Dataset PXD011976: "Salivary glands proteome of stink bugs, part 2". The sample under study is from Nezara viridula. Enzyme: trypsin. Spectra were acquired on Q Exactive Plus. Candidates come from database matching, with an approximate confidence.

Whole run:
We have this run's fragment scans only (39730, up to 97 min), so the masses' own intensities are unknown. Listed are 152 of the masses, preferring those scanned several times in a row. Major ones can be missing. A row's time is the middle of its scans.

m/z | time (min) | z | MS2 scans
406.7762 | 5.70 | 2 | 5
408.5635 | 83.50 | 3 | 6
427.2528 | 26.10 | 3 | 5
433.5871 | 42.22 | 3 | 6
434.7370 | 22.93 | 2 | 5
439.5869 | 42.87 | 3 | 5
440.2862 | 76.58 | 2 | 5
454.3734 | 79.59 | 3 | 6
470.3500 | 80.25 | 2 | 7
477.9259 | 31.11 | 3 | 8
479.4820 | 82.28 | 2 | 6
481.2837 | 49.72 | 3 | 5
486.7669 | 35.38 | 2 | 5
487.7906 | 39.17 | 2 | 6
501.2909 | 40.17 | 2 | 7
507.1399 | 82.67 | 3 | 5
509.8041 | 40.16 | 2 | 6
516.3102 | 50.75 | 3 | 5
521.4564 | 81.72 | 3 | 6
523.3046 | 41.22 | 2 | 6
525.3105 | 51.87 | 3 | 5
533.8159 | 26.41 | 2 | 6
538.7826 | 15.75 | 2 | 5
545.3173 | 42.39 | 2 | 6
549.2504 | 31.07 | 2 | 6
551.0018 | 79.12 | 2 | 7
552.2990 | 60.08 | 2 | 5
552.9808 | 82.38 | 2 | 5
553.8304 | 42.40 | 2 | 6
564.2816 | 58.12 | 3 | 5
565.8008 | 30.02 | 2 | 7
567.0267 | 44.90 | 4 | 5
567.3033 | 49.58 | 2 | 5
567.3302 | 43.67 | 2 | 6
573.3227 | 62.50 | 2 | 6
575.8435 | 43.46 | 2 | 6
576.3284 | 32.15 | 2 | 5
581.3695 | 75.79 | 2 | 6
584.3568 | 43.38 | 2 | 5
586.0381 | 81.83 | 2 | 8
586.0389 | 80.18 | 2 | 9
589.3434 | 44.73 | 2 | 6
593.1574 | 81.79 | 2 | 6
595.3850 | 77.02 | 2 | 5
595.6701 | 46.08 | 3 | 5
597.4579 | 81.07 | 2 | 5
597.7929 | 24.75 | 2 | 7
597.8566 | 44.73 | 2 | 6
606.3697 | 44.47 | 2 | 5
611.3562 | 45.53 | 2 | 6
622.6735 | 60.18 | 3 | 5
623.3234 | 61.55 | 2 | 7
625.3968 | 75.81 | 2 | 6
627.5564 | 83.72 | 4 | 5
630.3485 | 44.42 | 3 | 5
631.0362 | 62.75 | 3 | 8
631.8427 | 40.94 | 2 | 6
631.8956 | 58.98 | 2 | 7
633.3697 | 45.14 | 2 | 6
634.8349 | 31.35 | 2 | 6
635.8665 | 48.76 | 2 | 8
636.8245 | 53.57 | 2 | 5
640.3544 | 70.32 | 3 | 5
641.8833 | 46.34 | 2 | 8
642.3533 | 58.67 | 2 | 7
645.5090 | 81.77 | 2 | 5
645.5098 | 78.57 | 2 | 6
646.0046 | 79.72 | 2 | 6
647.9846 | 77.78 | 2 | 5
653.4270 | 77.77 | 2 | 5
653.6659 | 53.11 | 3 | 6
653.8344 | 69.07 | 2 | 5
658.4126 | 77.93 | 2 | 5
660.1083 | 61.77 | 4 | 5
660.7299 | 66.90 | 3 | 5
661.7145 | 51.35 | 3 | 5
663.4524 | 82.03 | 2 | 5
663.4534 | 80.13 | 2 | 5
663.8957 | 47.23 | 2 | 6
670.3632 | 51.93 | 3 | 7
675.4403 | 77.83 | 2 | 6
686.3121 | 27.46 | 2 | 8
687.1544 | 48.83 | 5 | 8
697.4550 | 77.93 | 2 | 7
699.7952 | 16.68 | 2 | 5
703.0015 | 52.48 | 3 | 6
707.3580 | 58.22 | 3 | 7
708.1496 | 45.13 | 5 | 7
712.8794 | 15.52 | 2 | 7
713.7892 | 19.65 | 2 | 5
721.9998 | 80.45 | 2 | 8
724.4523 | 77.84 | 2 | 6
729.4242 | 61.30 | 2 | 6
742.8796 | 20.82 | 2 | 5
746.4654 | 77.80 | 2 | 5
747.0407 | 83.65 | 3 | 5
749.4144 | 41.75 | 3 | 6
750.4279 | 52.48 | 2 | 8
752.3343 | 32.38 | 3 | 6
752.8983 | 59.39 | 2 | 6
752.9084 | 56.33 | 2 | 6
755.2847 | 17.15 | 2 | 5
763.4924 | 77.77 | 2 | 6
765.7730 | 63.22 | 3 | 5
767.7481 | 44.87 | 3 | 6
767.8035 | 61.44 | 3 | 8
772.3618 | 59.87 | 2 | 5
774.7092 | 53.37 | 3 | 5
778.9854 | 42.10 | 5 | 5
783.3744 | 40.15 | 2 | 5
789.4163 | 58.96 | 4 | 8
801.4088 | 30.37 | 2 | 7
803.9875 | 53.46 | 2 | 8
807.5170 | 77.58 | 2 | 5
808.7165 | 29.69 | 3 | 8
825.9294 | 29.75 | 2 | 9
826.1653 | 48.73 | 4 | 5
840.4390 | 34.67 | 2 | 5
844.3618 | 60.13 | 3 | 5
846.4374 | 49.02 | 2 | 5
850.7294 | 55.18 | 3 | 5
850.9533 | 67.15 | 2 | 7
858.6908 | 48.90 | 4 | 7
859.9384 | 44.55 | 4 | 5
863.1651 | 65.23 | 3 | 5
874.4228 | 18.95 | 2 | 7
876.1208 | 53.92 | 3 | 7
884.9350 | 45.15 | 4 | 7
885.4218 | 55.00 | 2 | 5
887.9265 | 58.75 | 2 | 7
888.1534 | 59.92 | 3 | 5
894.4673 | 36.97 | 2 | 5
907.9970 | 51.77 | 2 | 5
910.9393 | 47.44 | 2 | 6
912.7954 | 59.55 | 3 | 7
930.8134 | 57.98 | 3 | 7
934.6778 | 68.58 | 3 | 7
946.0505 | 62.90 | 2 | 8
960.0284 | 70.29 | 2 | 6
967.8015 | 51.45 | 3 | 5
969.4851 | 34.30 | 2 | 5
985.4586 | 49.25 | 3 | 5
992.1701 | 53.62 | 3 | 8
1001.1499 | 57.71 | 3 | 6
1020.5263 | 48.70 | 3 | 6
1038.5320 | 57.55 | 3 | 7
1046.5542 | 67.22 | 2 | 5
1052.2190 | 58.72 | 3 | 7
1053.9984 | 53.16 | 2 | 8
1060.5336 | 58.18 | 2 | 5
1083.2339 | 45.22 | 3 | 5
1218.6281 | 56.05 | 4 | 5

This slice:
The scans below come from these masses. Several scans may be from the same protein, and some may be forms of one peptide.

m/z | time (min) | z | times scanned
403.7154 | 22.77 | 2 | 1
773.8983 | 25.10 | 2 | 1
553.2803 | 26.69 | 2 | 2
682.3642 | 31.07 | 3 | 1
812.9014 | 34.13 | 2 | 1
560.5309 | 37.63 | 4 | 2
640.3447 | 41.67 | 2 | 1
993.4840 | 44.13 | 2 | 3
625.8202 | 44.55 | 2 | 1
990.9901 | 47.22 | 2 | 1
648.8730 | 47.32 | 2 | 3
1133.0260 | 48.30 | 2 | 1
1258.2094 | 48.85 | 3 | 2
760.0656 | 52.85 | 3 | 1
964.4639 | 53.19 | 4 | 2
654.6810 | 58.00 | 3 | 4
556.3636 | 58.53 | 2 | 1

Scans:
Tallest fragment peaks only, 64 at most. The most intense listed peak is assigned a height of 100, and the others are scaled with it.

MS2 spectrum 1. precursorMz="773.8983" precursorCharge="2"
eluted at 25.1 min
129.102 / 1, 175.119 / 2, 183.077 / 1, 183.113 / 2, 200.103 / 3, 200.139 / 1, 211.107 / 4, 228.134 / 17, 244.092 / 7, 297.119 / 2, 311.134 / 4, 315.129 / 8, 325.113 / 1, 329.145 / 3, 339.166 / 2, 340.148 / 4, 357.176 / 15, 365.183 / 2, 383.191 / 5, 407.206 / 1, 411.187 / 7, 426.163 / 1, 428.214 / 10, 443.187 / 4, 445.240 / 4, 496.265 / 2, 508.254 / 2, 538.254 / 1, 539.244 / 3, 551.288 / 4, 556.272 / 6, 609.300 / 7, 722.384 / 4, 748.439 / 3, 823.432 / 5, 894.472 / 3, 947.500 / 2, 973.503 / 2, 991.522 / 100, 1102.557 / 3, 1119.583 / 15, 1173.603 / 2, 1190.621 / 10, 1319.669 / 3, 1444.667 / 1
Peaks accounted for: y1 +R 175.119 | y3 +TM 407.206 | y4 +T 508.254 | y5 +T 609.300 | y6 +I 722.384 | y7 +T 823.432 | y8 +A 894.472 | y9 +P 991.522 | y9^2+ 496.265 | y10 +Q 1119.583 | y11 +A 1190.621 | y12 +E 1319.669 | b2 +LN 228.134 | b3 +E 357.176 | b4 +A 428.214 | b5 +Q 556.272 | y9-H2O 973.503 | y10-NH3 1102.557 | y10-H2O^2+ 551.288 | b2-NH3 211.107 | b3-H2O 339.166 | b3-NH3 340.148 | b4-NH3 411.187 | b5-NH3 539.244 | a2 200.139 | internal AQ 200.103 | internal NE 244.092 | internal NEA-H2O 297.119 | internal EAQ-H2O 311.134 | internal NEA 315.129 | internal EAQ 329.145 | internal NEAQ 443.187
Peptide: LNEAQPATITTTMR
Certainty: 0.99
Protein: Eukaryotic translation initiation factor 6 (EIF6, A0A9P0DV65)

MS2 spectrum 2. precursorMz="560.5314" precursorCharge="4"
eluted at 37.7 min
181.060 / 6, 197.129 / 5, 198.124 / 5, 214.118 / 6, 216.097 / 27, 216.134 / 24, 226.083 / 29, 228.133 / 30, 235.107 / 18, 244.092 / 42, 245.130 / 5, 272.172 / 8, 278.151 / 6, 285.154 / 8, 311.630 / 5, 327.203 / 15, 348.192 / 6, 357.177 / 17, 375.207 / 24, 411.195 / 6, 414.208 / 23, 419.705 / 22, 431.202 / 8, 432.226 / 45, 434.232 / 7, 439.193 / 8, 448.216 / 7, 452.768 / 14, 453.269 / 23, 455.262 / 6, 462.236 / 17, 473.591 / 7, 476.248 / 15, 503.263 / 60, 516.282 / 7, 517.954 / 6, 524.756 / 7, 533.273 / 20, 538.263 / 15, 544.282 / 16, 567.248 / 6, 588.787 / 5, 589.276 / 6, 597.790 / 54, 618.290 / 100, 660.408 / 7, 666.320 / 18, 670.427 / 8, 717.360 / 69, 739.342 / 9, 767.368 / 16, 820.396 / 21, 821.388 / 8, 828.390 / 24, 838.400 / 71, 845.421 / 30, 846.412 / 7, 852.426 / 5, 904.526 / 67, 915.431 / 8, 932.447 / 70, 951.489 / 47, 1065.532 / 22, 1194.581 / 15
Peaks accounted for: nothing assigned
Peptide: no confident match

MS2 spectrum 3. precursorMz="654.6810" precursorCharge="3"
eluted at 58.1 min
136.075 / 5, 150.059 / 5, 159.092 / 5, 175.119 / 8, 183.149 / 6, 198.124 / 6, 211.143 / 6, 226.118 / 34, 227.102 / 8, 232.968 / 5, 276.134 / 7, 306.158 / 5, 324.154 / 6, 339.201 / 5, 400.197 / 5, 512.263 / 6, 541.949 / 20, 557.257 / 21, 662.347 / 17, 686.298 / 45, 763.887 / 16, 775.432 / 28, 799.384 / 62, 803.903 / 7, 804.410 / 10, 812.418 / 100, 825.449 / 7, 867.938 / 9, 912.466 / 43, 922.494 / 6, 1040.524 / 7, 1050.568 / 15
Peaks accounted for: y1 +R 175.119 | y2 +M 306.158 | y4 +NH 557.257 | y5 +E 686.298 | y6 +I 799.384 | y6^2+ 400.197 | y7 +I 912.466 | y8 +Q 1040.524 | y12^2+ 763.887 | y13^2+ +P 812.418 | y13^3+ 541.949 | b2 +IP 211.143 | b3 +Q 339.201 | b6 +PPE 662.347 | b7 +L 775.432 | b8 +F 922.494 | y13-NH3^2+ 803.903 | y14-NH3^2+ 867.938 | a2 183.149 | internal PQ-CO 198.124 | internal PQ 226.118 | internal PE 227.102 | internal FQ 276.134 | internal PPE 324.154 | y13-NH3^2+ isotope 804.410
Peptide: IPQPPELFQIIENHMR
Certainty: 0.99
Protein: SelT-like protein (NEZAVI_LOCUS251, A0A9P0DXM5)

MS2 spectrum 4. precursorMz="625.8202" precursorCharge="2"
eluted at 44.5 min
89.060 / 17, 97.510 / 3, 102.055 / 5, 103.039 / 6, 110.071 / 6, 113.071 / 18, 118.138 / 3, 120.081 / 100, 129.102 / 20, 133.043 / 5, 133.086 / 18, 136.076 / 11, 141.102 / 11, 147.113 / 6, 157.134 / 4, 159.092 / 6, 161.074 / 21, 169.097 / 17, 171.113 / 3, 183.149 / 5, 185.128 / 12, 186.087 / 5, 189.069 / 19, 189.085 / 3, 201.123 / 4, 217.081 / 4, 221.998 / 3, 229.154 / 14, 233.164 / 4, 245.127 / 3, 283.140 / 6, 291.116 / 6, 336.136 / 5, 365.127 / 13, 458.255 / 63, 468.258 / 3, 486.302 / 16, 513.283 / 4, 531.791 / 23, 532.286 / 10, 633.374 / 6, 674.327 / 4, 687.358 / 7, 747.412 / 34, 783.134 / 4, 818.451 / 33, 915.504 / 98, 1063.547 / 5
Peaks accounted for: y2 +PL 229.154 | y4 +TR 486.302 | y5 +F 633.374 | y6 +N 747.412 | y7 +A 818.451 | y8 +P 915.504 | y8^2+ 458.255 | y9^2+ +F 531.791 | b2 +GM 189.069 | b3 +F 336.136 | a2 161.074 | internal PA-CO 141.102 | internal PA 169.097 | internal AN 186.087 | internal FP 245.127 | internal PAN 283.140 | internal PANFTR 687.358 | F immonium 120.081
Peptide: GMFPANFTRPL
Certainty: 0.99
Protein: Endophilin-A (NEZAVI_LOCUS15885, A0A9P0HSN2)

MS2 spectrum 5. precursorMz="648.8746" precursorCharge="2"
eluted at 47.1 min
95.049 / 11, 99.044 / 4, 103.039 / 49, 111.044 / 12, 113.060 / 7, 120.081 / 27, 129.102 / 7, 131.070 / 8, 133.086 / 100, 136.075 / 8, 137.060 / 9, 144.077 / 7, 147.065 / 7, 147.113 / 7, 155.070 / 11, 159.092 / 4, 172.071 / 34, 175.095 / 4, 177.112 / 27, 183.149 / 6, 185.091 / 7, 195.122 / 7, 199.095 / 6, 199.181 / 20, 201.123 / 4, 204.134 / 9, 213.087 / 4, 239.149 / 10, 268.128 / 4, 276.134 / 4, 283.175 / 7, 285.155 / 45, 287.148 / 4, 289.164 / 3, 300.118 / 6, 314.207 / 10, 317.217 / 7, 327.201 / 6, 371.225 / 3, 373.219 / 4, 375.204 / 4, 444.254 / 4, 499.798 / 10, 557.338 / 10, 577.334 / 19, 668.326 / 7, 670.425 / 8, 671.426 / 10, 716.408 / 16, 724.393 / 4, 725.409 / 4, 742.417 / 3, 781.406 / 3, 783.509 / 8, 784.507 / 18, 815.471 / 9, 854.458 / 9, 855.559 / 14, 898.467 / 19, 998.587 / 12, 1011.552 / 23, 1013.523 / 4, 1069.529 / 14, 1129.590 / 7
Peaks accounted for: nothing assigned
Peptide: unknown
A peptide near this m/z would explain some peaks: GDGPIALILAPTR/2 at m/z 647.38, with y3 373.219 | y4 444.254 | y5 557.338 | y6 670.425 | y7 783.509

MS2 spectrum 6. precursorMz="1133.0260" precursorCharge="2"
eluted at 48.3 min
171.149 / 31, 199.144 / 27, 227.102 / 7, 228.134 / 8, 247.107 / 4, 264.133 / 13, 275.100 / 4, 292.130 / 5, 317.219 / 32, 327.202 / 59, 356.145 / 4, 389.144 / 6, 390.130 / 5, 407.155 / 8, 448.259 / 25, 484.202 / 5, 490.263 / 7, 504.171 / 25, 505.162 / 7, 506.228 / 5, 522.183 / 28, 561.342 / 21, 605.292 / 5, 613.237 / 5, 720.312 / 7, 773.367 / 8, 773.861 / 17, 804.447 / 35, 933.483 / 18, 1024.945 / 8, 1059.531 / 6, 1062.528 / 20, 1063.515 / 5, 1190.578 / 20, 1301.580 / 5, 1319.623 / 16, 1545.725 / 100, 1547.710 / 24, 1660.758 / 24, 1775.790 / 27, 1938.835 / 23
Peaks accounted for: y3 +GLK 317.219 | y4 +M 448.259 | y5 +L 561.342 | y7 +GW 804.447 | y8 +E 933.483 | y9 +E 1062.528 | y10 +Q 1190.578 | y11 +E 1319.623 | y13 +PE 1545.725 | y13^2+ 773.367 | y14 +D 1660.758 | y15 +D 1775.790 | y16 +Y 1938.835 | b2 +VV 199.144 | b3 +Q 327.202 | b4 +Y 490.263 | b5 +D 605.292 | b6 +D 720.312 | y17-H2O^2+ 1024.945 | a2 171.149 | internal PE 227.102 | internal VQ 228.134 | internal QY-CO 264.133 | internal QY 292.130 | internal PEE 356.145 | internal QYD 407.155 | internal PEEQ 484.202 | internal VQYD 506.228 | internal QYDD 522.183
Peptide: VVQYDDPEEQEEGWLMGLK
Certainty: 0.99
Protein: Endophilin-A (NEZAVI_LOCUS15885, A0A9P0HSN2)

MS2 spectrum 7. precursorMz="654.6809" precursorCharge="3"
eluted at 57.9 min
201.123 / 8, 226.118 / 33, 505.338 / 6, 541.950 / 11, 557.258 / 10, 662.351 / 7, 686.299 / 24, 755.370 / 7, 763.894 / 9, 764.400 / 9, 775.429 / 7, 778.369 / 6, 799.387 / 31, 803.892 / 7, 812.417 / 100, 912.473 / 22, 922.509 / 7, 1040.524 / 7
Same precursor as scan 3 and at about the same time. Recurring here: scan 3's y4, y5, y6, y7, y8, y12^2+, y13^2+ and y13^3+.
Peaks accounted for: y4 557.258 | y5 +E 686.299 | y6 +I 799.387 | y7 +I 912.473 | y8 +Q 1040.524 | y12^2+ 763.894 | y13^2+ +P 812.417 | y13^3+ 541.950 | b6 662.351 | b7 +L 775.429 | b8 +F 922.509 | y12-NH3^2+ 755.370 | y13-NH3^2+ 803.892 | internal PQ 226.118 | y12^2+ isotope 764.400
Peptide: IPQPPELFQIIENHMR
Certainty: 0.99
Protein: SelT-like protein (NEZAVI_LOCUS251, A0A9P0DXM5)

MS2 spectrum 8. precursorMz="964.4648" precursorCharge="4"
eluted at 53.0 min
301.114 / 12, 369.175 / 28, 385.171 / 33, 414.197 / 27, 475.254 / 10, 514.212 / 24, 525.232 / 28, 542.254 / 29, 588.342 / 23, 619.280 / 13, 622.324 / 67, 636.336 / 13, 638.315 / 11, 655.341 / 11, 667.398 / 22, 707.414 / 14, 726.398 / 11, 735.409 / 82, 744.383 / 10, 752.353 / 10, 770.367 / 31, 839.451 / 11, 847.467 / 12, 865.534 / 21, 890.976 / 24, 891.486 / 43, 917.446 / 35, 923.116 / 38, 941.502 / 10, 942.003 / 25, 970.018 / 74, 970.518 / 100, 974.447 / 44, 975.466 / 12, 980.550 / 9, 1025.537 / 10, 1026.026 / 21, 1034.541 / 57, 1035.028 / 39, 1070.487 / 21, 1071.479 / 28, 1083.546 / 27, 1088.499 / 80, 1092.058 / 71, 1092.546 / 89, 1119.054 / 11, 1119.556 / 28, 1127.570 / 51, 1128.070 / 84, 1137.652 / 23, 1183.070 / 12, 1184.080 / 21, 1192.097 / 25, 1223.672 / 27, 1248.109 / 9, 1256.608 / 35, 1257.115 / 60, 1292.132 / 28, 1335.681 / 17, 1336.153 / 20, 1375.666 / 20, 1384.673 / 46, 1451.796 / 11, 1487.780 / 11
Peaks accounted for: nothing assigned
Peptide: unknown

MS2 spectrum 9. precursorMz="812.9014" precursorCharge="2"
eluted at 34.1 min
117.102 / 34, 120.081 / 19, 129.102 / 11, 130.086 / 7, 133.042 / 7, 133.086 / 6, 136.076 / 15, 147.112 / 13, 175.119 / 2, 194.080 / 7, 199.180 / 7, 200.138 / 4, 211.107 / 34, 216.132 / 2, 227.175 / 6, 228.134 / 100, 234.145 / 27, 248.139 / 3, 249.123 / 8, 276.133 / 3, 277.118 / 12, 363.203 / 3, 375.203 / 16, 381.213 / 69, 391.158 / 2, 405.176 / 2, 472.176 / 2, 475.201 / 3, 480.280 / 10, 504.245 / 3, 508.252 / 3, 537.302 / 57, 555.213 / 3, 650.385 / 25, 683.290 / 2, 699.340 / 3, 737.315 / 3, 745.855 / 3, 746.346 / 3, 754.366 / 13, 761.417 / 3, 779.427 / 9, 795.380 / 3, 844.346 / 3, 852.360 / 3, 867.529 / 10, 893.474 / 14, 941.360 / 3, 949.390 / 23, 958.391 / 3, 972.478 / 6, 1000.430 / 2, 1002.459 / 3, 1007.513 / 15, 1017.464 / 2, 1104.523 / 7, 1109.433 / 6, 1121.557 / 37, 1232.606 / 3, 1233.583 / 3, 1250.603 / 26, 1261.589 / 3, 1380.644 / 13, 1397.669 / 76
Peaks accounted for: y1 +K 147.112 | y2 +S 234.145 | y3 +F 381.213 | y4 +V 480.280 | y5 +G 537.302 | y6 +I 650.385 | y7 +E 779.427 | y8 +N 893.474 | y9 +N 1007.513 | y10 +N 1121.557 | y11 +E 1250.603 | y12 +F 1397.669 | y12^2+ 699.340 | b2 +VQ 228.134 | b3 +F 375.203 | b4 +E 504.245 | y1-H2O 129.102 | y1-NH3 130.086 | y2-H2O 216.132 | y3-H2O 363.203 | y7-H2O 761.417 | y10-NH3 1104.523 | y11-NH3 1233.583 | y12-NH3 1380.644 | y13-H2O^2+ 754.366 | b2-NH3 211.107 | b8-NH3 958.391 | a2 200.138 | internal QF-CO 248.139 | internal FE-CO 249.123 | internal QF 276.133 | internal FE 277.118 | internal FEN 391.158 | internal QFE 405.176 | internal ENNN 472.176 | F immonium 120.081
Peptide: VQFENNNEIGVFSK
Certainty: 0.99
Protein: Eukaryotic translation initiation factor 6 (EIF6, A0A9P0DV65)

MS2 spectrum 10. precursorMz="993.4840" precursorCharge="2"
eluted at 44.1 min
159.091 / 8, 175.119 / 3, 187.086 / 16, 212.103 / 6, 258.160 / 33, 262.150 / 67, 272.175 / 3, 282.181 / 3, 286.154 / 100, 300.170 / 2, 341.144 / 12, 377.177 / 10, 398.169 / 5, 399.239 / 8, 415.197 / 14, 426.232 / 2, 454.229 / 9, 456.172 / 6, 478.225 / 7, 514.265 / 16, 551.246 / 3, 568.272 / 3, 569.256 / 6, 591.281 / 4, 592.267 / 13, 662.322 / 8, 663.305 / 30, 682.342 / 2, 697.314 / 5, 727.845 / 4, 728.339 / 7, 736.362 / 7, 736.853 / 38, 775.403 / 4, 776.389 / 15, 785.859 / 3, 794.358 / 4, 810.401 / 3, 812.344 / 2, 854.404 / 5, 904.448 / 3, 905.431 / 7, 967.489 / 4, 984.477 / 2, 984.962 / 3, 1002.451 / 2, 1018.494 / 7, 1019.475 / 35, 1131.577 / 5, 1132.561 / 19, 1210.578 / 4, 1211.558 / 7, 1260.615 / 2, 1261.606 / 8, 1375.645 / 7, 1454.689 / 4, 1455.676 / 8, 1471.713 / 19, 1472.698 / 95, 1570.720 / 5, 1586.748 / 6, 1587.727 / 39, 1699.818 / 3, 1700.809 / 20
Peaks accounted for: y1 +R 175.119 | y2 +S 262.150 | y5 +NTN 591.281 | y6 +A 662.322 | y7 +I 775.403 | y8 +E 904.448 | y9 +N 1018.494 | y10 +I 1131.577 | y11 +E 1260.615 | y13 +PN 1471.713 | y13^2+ 736.362 | y14 +D 1586.748 | y15 +L 1699.818 | b2 +VW 286.154 | b3 +L 399.239 | b4 +D 514.265 | b7 +PNE 854.404 | b8 +I 967.489 | b10 +NE 1210.578 | y13-NH3 1454.689 | y13-NH3^2+ 727.845 | a2 258.160 | prec-NH3^2+ 984.477 | internal PN 212.103 | internal WL-CO 272.175 | internal WL 300.170 | internal PNE 341.144 | internal WLD 415.197 | internal PNEI 454.229 | internal DPNE 456.172 | internal PNEIN 568.272 | internal PNEINE 697.314 | W immonium 159.091 | y13-NH3^2+ isotope 728.339 | y15 isotope 1700.809
Peptide: VWLDPNEINEIANTNSR picked at isotope +1
Certainty: 0.90
Protein: Ribosomal protein L19 (NEZAVI_LOCUS14253, A0A9P0MVV9)

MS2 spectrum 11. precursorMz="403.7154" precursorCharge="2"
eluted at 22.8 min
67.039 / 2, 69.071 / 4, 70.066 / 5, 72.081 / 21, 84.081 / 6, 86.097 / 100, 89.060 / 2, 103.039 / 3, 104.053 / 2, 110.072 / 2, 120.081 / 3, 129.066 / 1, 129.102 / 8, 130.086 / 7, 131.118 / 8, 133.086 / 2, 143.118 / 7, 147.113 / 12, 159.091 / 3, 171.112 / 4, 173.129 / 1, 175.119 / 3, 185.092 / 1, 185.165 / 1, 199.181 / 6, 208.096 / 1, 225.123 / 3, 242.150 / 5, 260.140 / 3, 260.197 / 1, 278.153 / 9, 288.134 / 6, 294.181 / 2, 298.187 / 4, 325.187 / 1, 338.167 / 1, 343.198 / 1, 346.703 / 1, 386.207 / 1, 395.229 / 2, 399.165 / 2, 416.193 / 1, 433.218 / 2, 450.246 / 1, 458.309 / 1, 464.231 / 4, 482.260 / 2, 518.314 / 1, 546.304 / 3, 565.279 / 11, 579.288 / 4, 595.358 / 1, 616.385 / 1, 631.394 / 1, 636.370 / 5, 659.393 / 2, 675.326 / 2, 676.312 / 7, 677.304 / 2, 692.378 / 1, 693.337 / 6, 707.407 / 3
Peaks accounted for: nothing assigned
Peptide: unassigned

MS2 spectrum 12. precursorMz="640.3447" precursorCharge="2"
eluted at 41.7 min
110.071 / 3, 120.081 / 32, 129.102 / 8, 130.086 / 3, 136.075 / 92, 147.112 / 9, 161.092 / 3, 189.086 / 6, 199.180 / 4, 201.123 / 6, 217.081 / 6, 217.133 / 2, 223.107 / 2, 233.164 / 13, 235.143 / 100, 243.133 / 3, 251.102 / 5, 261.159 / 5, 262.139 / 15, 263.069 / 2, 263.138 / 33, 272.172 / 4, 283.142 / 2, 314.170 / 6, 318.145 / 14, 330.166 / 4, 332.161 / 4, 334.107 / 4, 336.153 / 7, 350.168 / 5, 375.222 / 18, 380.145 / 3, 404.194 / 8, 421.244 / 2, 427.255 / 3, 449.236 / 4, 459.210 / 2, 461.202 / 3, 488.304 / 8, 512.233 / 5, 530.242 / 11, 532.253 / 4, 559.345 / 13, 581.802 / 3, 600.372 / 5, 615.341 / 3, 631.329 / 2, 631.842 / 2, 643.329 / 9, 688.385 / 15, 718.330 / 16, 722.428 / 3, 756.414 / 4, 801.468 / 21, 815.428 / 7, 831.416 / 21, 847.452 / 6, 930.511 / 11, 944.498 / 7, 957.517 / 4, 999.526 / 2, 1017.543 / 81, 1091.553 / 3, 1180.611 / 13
Peaks accounted for: y1 +K 147.112 | y2 +D 262.139 | y3 +I 375.222 | y4 +I 488.304 | y5 +A 559.345 | y6 +E 688.385 | y7 +L 801.468 | y8 +E 930.511 | y9 +S 1017.543 | y10 +Y 1180.611 | b2 +VY 263.138 | b3 +S 350.168 | y1-H2O 129.102 | y1-NH3 130.086 | y9-H2O 999.526 | y10-H2O^2+ 581.802 | b3-H2O 332.161 | b4-H2O 461.202 | a2 235.143 | prec-H2O^2+ 631.329 | internal SE-CO 189.086 | internal SE 217.081 | internal YS-CO 223.107 | internal EL 243.133 | internal YS 251.102 | internal LEA 314.170 | internal SEL 330.166 | internal YSE 380.145 | internal LEAI 427.255 | internal SELE 459.210 | Y immonium 136.075
Peptide: VYSELEAIIDK
Certainty: 0.99
Protein: Endophilin-A (NEZAVI_LOCUS15885, A0A9P0HSN2)

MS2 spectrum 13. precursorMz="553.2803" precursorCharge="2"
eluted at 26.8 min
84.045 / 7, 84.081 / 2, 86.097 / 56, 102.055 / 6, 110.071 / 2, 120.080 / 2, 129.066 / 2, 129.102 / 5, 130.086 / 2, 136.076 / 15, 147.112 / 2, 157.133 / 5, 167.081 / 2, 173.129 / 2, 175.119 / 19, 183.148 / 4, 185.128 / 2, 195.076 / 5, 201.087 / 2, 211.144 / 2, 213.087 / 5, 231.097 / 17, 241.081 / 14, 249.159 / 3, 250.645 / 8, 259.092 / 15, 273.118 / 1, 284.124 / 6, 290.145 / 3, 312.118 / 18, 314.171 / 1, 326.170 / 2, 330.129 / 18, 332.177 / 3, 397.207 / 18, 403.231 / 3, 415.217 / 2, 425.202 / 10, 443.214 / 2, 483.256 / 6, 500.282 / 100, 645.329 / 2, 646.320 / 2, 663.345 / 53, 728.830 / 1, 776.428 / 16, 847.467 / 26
Peaks accounted for: nothing assigned
Peptide: no confident match

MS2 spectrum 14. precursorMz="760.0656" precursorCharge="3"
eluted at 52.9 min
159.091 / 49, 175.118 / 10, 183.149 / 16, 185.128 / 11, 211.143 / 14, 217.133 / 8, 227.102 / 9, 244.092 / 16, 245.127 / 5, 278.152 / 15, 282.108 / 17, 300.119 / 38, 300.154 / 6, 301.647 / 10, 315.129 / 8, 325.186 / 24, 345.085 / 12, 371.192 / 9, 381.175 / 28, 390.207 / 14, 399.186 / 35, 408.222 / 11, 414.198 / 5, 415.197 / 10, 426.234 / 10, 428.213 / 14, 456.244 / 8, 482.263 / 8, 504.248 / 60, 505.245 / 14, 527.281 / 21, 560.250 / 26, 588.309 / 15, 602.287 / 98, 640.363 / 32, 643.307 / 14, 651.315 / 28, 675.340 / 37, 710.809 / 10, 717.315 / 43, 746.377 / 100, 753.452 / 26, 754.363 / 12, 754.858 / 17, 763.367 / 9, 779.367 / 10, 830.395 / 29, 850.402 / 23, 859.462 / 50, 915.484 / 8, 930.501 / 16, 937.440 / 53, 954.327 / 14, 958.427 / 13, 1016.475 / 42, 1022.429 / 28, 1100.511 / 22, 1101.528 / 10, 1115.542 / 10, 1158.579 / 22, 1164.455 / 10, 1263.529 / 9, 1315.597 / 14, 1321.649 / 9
Peaks accounted for: y2 +MK 278.152 | y4 +PE 504.248 | y5 +F 651.315 | y6 +Q 779.367 | y7 +A 850.402 | y8 +S 937.440 | y9 +Y 1100.511 | y11 +NT 1315.597 | y13^2+ +PL 763.367 | b2 +LA 185.128 | b3 +D 300.154 | b4 +Q 428.213 | b5 +V 527.281 | b6 +L 640.363 | b7 +L 753.452 | y13-H2O^2+ 754.363 | y13-NH3^2+ 754.858 | internal ADQ 315.129 | internal PLN 325.186 | internal ADQV 414.198 | internal PLNT 426.234 | internal DQVL 456.244
Peptide: LADQVLLPLNTYSAQFPEMK
Certainty: 0.99
Protein: Endophilin-A (NEZAVI_LOCUS15885, A0A9P0HSN2)
Probable second peptide in the scan: DSC[Carbamidomethyl]FQDSGGPLVWLDPDTNR/3 at m/z 760.34, with y1 175.118 | y3 390.207 | y5 602.287 | y6 717.315 | y7 830.395 | b9 954.327 | y8 1016.475 | y9 1115.542 | b11 1164.455 | b12 1263.529

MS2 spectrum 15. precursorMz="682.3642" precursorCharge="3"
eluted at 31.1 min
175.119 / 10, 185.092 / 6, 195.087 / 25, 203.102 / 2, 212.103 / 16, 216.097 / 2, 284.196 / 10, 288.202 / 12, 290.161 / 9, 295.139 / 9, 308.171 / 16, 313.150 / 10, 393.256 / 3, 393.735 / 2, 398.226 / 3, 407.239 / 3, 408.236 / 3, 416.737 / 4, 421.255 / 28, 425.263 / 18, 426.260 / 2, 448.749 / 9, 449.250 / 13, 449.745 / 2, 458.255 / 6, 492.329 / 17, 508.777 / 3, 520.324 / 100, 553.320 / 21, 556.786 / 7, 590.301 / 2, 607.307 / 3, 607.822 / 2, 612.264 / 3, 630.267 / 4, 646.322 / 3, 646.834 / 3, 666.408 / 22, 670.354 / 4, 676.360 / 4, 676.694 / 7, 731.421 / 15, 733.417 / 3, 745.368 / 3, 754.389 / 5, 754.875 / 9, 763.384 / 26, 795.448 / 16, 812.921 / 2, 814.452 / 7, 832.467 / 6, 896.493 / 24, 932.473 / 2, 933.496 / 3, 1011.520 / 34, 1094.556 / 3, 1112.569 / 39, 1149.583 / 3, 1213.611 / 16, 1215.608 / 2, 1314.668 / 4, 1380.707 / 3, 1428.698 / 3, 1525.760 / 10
Peaks accounted for: y1 +R 175.119 | y2 +L 288.202 | y3 +H 425.263 | y4 +Q 553.320 | y5 +L 666.408 | y6 +E 795.448 | y6^2+ 398.226 | y7 +T 896.493 | y7^2+ 448.749 | y8 +D 1011.520 | y9 +T 1112.569 | y9^2+ 556.786 | y10 +T 1213.611 | y10^2+ 607.307 | y11 +T 1314.668 | y12 +N 1428.698 | y13 +P 1525.760 | y13^2+ 763.384 | y14^2+ +V 812.921 | b2 +HG 195.087 | b3 +L 308.171 | b4 +L 421.255 | b5 +V 520.324 | b7 +PN 731.421 | b8 +T 832.467 | b8^2+ 416.737 | b11 +TTD 1149.583 | y3-NH3 408.236 | y9-H2O 1094.556 | y13-H2O^2+ 754.389 | y13-NH3^2+ 754.875 | b3-H2O 290.161 | b8-H2O 814.452 | b9-H2O^2+ 458.255 | b10-H2O^2+ 508.777 | a5 492.329 | prec-H2O^3+ 676.360 | prec-NH3^3+ 676.694 | internal TT-H2O 185.092 | internal TT 203.102 | internal PN 212.103 | internal NT 216.097 | internal GLL 284.196 | internal PNT-H2O 295.139 | internal PNT 313.150
Peptide: HGLLVPNTTTDTELQHLR
Certainty: 0.99
Protein: Eukaryotic translation initiation factor 6 (EIF6, A0A9P0DV65)

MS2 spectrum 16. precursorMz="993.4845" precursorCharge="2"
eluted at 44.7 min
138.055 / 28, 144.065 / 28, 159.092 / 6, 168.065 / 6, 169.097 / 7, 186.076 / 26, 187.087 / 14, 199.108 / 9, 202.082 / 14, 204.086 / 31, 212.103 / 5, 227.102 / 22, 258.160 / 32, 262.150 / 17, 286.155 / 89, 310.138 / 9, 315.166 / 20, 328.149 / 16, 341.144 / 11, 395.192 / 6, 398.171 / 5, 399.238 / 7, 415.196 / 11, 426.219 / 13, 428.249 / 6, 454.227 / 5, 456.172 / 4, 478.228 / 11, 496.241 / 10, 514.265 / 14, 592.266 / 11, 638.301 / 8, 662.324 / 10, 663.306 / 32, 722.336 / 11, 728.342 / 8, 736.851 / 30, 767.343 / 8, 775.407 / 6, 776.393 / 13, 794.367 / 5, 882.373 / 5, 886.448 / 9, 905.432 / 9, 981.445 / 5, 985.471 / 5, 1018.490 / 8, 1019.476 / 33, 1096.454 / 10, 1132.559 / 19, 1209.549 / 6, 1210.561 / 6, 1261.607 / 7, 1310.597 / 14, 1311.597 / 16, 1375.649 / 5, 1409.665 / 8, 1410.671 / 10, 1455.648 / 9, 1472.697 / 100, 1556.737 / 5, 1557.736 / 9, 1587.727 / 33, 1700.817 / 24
Peaks accounted for: y2 +SR 262.150 | y6 662.324 | y7 +L 775.407 | y9 +EN 1018.490 | b6 722.336 | b12 1455.648 | b13 +T 1556.737 | y5-NH3 514.265 | W immonium 159.092 | b13 isotope 1557.736
Peptide: FLGWSMFVENLMTAPSR
Certainty: 0.85
Alternative assignments: VWLDPNEINEIANTNSR picked at isotope +1, probability 0.10
The evidence is split between these peptides.
Protein: Ion transport domain-containing protein (NEZAVI_LOCUS1981, A0A9P0GYH5)

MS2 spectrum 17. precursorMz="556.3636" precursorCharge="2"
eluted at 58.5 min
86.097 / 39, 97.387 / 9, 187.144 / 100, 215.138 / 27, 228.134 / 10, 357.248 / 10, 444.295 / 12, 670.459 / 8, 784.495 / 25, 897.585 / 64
Peaks accounted for: y4 444.295 | y6 +LL 670.459 | y7 +N 784.495 | y8 +L 897.585 | b2 +TI 215.138 | a2 187.144 | internal LN 228.134 | L/I immonium 86.097
Peptide: TILNLLGLVR
Certainty: 0.90
Protein: C2H2-type domain-containing protein (NEZAVI_LOCUS10646, A0A9P0HGQ4)

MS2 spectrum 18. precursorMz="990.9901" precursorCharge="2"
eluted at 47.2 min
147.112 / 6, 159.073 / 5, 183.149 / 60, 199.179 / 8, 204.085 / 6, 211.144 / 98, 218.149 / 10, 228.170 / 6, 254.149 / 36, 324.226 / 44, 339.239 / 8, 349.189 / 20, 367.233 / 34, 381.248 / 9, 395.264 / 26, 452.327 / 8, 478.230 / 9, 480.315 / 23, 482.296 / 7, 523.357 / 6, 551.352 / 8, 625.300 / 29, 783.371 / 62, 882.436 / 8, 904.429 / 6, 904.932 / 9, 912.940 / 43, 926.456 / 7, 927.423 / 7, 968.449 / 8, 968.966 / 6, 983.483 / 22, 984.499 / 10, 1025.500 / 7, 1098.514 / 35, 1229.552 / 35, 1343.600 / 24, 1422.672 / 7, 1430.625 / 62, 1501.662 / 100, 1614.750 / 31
Peaks accounted for: y1 +K 147.112 | y2 +A 218.149 | y3 +M 349.189 | y4 +E 478.230 | y5 +F 625.300 | y7 +GT 783.371 | y8 +V 882.436 | y9 +T 983.483 | y10 +D 1098.514 | y11 +M 1229.552 | y12 +N 1343.600 | y13 +S 1430.625 | y14 +A 1501.662 | y15 +I 1614.750 | y17^2+ +PL 912.940 | b3 +GVP 254.149 | b4 +L 367.233 | b5 +I 480.315 | b6 +A 551.352 | y17-NH3^2+ 904.429 | a4 339.239 | a6 523.357 | internal PL-CO 183.149 | internal PL 211.144 | internal PLI 324.226 | internal PLIA 395.264 | internal PLIAS 482.296 | y17-NH3^2+ isotope 904.932
Peptide: GVPLIASNMDTVGTFEMAK
Certainty: 0.99
Protein: GMP reductase (NEZAVI_LOCUS12151, A0A9P0HJ64)

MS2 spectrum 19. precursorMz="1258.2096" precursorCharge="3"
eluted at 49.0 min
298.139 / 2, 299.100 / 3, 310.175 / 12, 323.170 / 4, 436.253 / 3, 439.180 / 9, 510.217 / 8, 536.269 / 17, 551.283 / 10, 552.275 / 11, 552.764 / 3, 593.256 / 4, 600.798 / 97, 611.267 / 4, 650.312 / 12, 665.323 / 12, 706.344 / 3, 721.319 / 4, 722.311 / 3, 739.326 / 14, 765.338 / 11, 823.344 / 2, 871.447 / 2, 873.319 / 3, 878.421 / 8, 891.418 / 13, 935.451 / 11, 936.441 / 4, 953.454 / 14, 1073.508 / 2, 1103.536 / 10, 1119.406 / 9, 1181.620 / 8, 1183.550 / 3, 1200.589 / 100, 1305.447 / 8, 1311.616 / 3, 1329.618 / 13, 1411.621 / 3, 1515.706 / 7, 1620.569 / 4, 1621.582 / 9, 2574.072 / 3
Peaks accounted for: nothing assigned
Peptide: unassigned

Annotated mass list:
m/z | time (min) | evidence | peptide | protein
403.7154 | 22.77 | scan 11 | not assigned | -
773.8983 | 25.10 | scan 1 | LNEAQPATITTTMR | EIF6
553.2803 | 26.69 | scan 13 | not assigned | -
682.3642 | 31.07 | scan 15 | HGLLVPNTTTDTELQHLR | EIF6
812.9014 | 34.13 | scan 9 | VQFENNNEIGVFSK | EIF6
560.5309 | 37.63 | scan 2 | not assigned | -
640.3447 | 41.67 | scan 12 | VYSELEAIIDK | Endophilin-A (A0A9P0HSN2)
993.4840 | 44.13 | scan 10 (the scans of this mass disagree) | VWLDPNEINEIANTNSR picked at isotope +1 | Ribosomal protein L19 (A0A9P0MVV9)
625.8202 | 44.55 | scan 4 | GMFPANFTRPL | Endophilin-A (A0A9P0HSN2)
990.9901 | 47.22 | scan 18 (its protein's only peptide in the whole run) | GVPLIASNMDTVGTFEMAK | GMP reductase (A0A9P0HJ64) (rests on one peptide)
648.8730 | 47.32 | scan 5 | not assigned | -
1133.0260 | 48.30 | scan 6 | VVQYDDPEEQEEGWLMGLK | Endophilin-A (A0A9P0HSN2)
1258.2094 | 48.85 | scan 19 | not assigned | -
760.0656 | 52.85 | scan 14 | LADQVLLPLNTYSAQFPEMK | Endophilin-A (A0A9P0HSN2)
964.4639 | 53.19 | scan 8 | not assigned | -
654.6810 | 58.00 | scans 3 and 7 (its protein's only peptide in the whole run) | IPQPPELFQIIENHMR | SelT-like protein (A0A9P0DXM5) (rests on one peptide)
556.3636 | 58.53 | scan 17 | TILNLLGLVR | C2H2-type domain-containing protein (A0A9P0HGQ4)

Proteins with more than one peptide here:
- Scans 1, 9 and 15: 3 peptides of Eukaryotic translation initiation factor 6 (EIF6, A0A9P0DV65). These scans cover residues 5-18, 68-85 and 224-237 of its 245 residues.
- Scans 4, 6, 12 and 14: 4 peptides of Endophilin-A (NEZAVI_LOCUS15885, A0A9P0HSN2). These scans cover residues 120-139, 232-242, 317-335 and 342-352 of its 352 residues.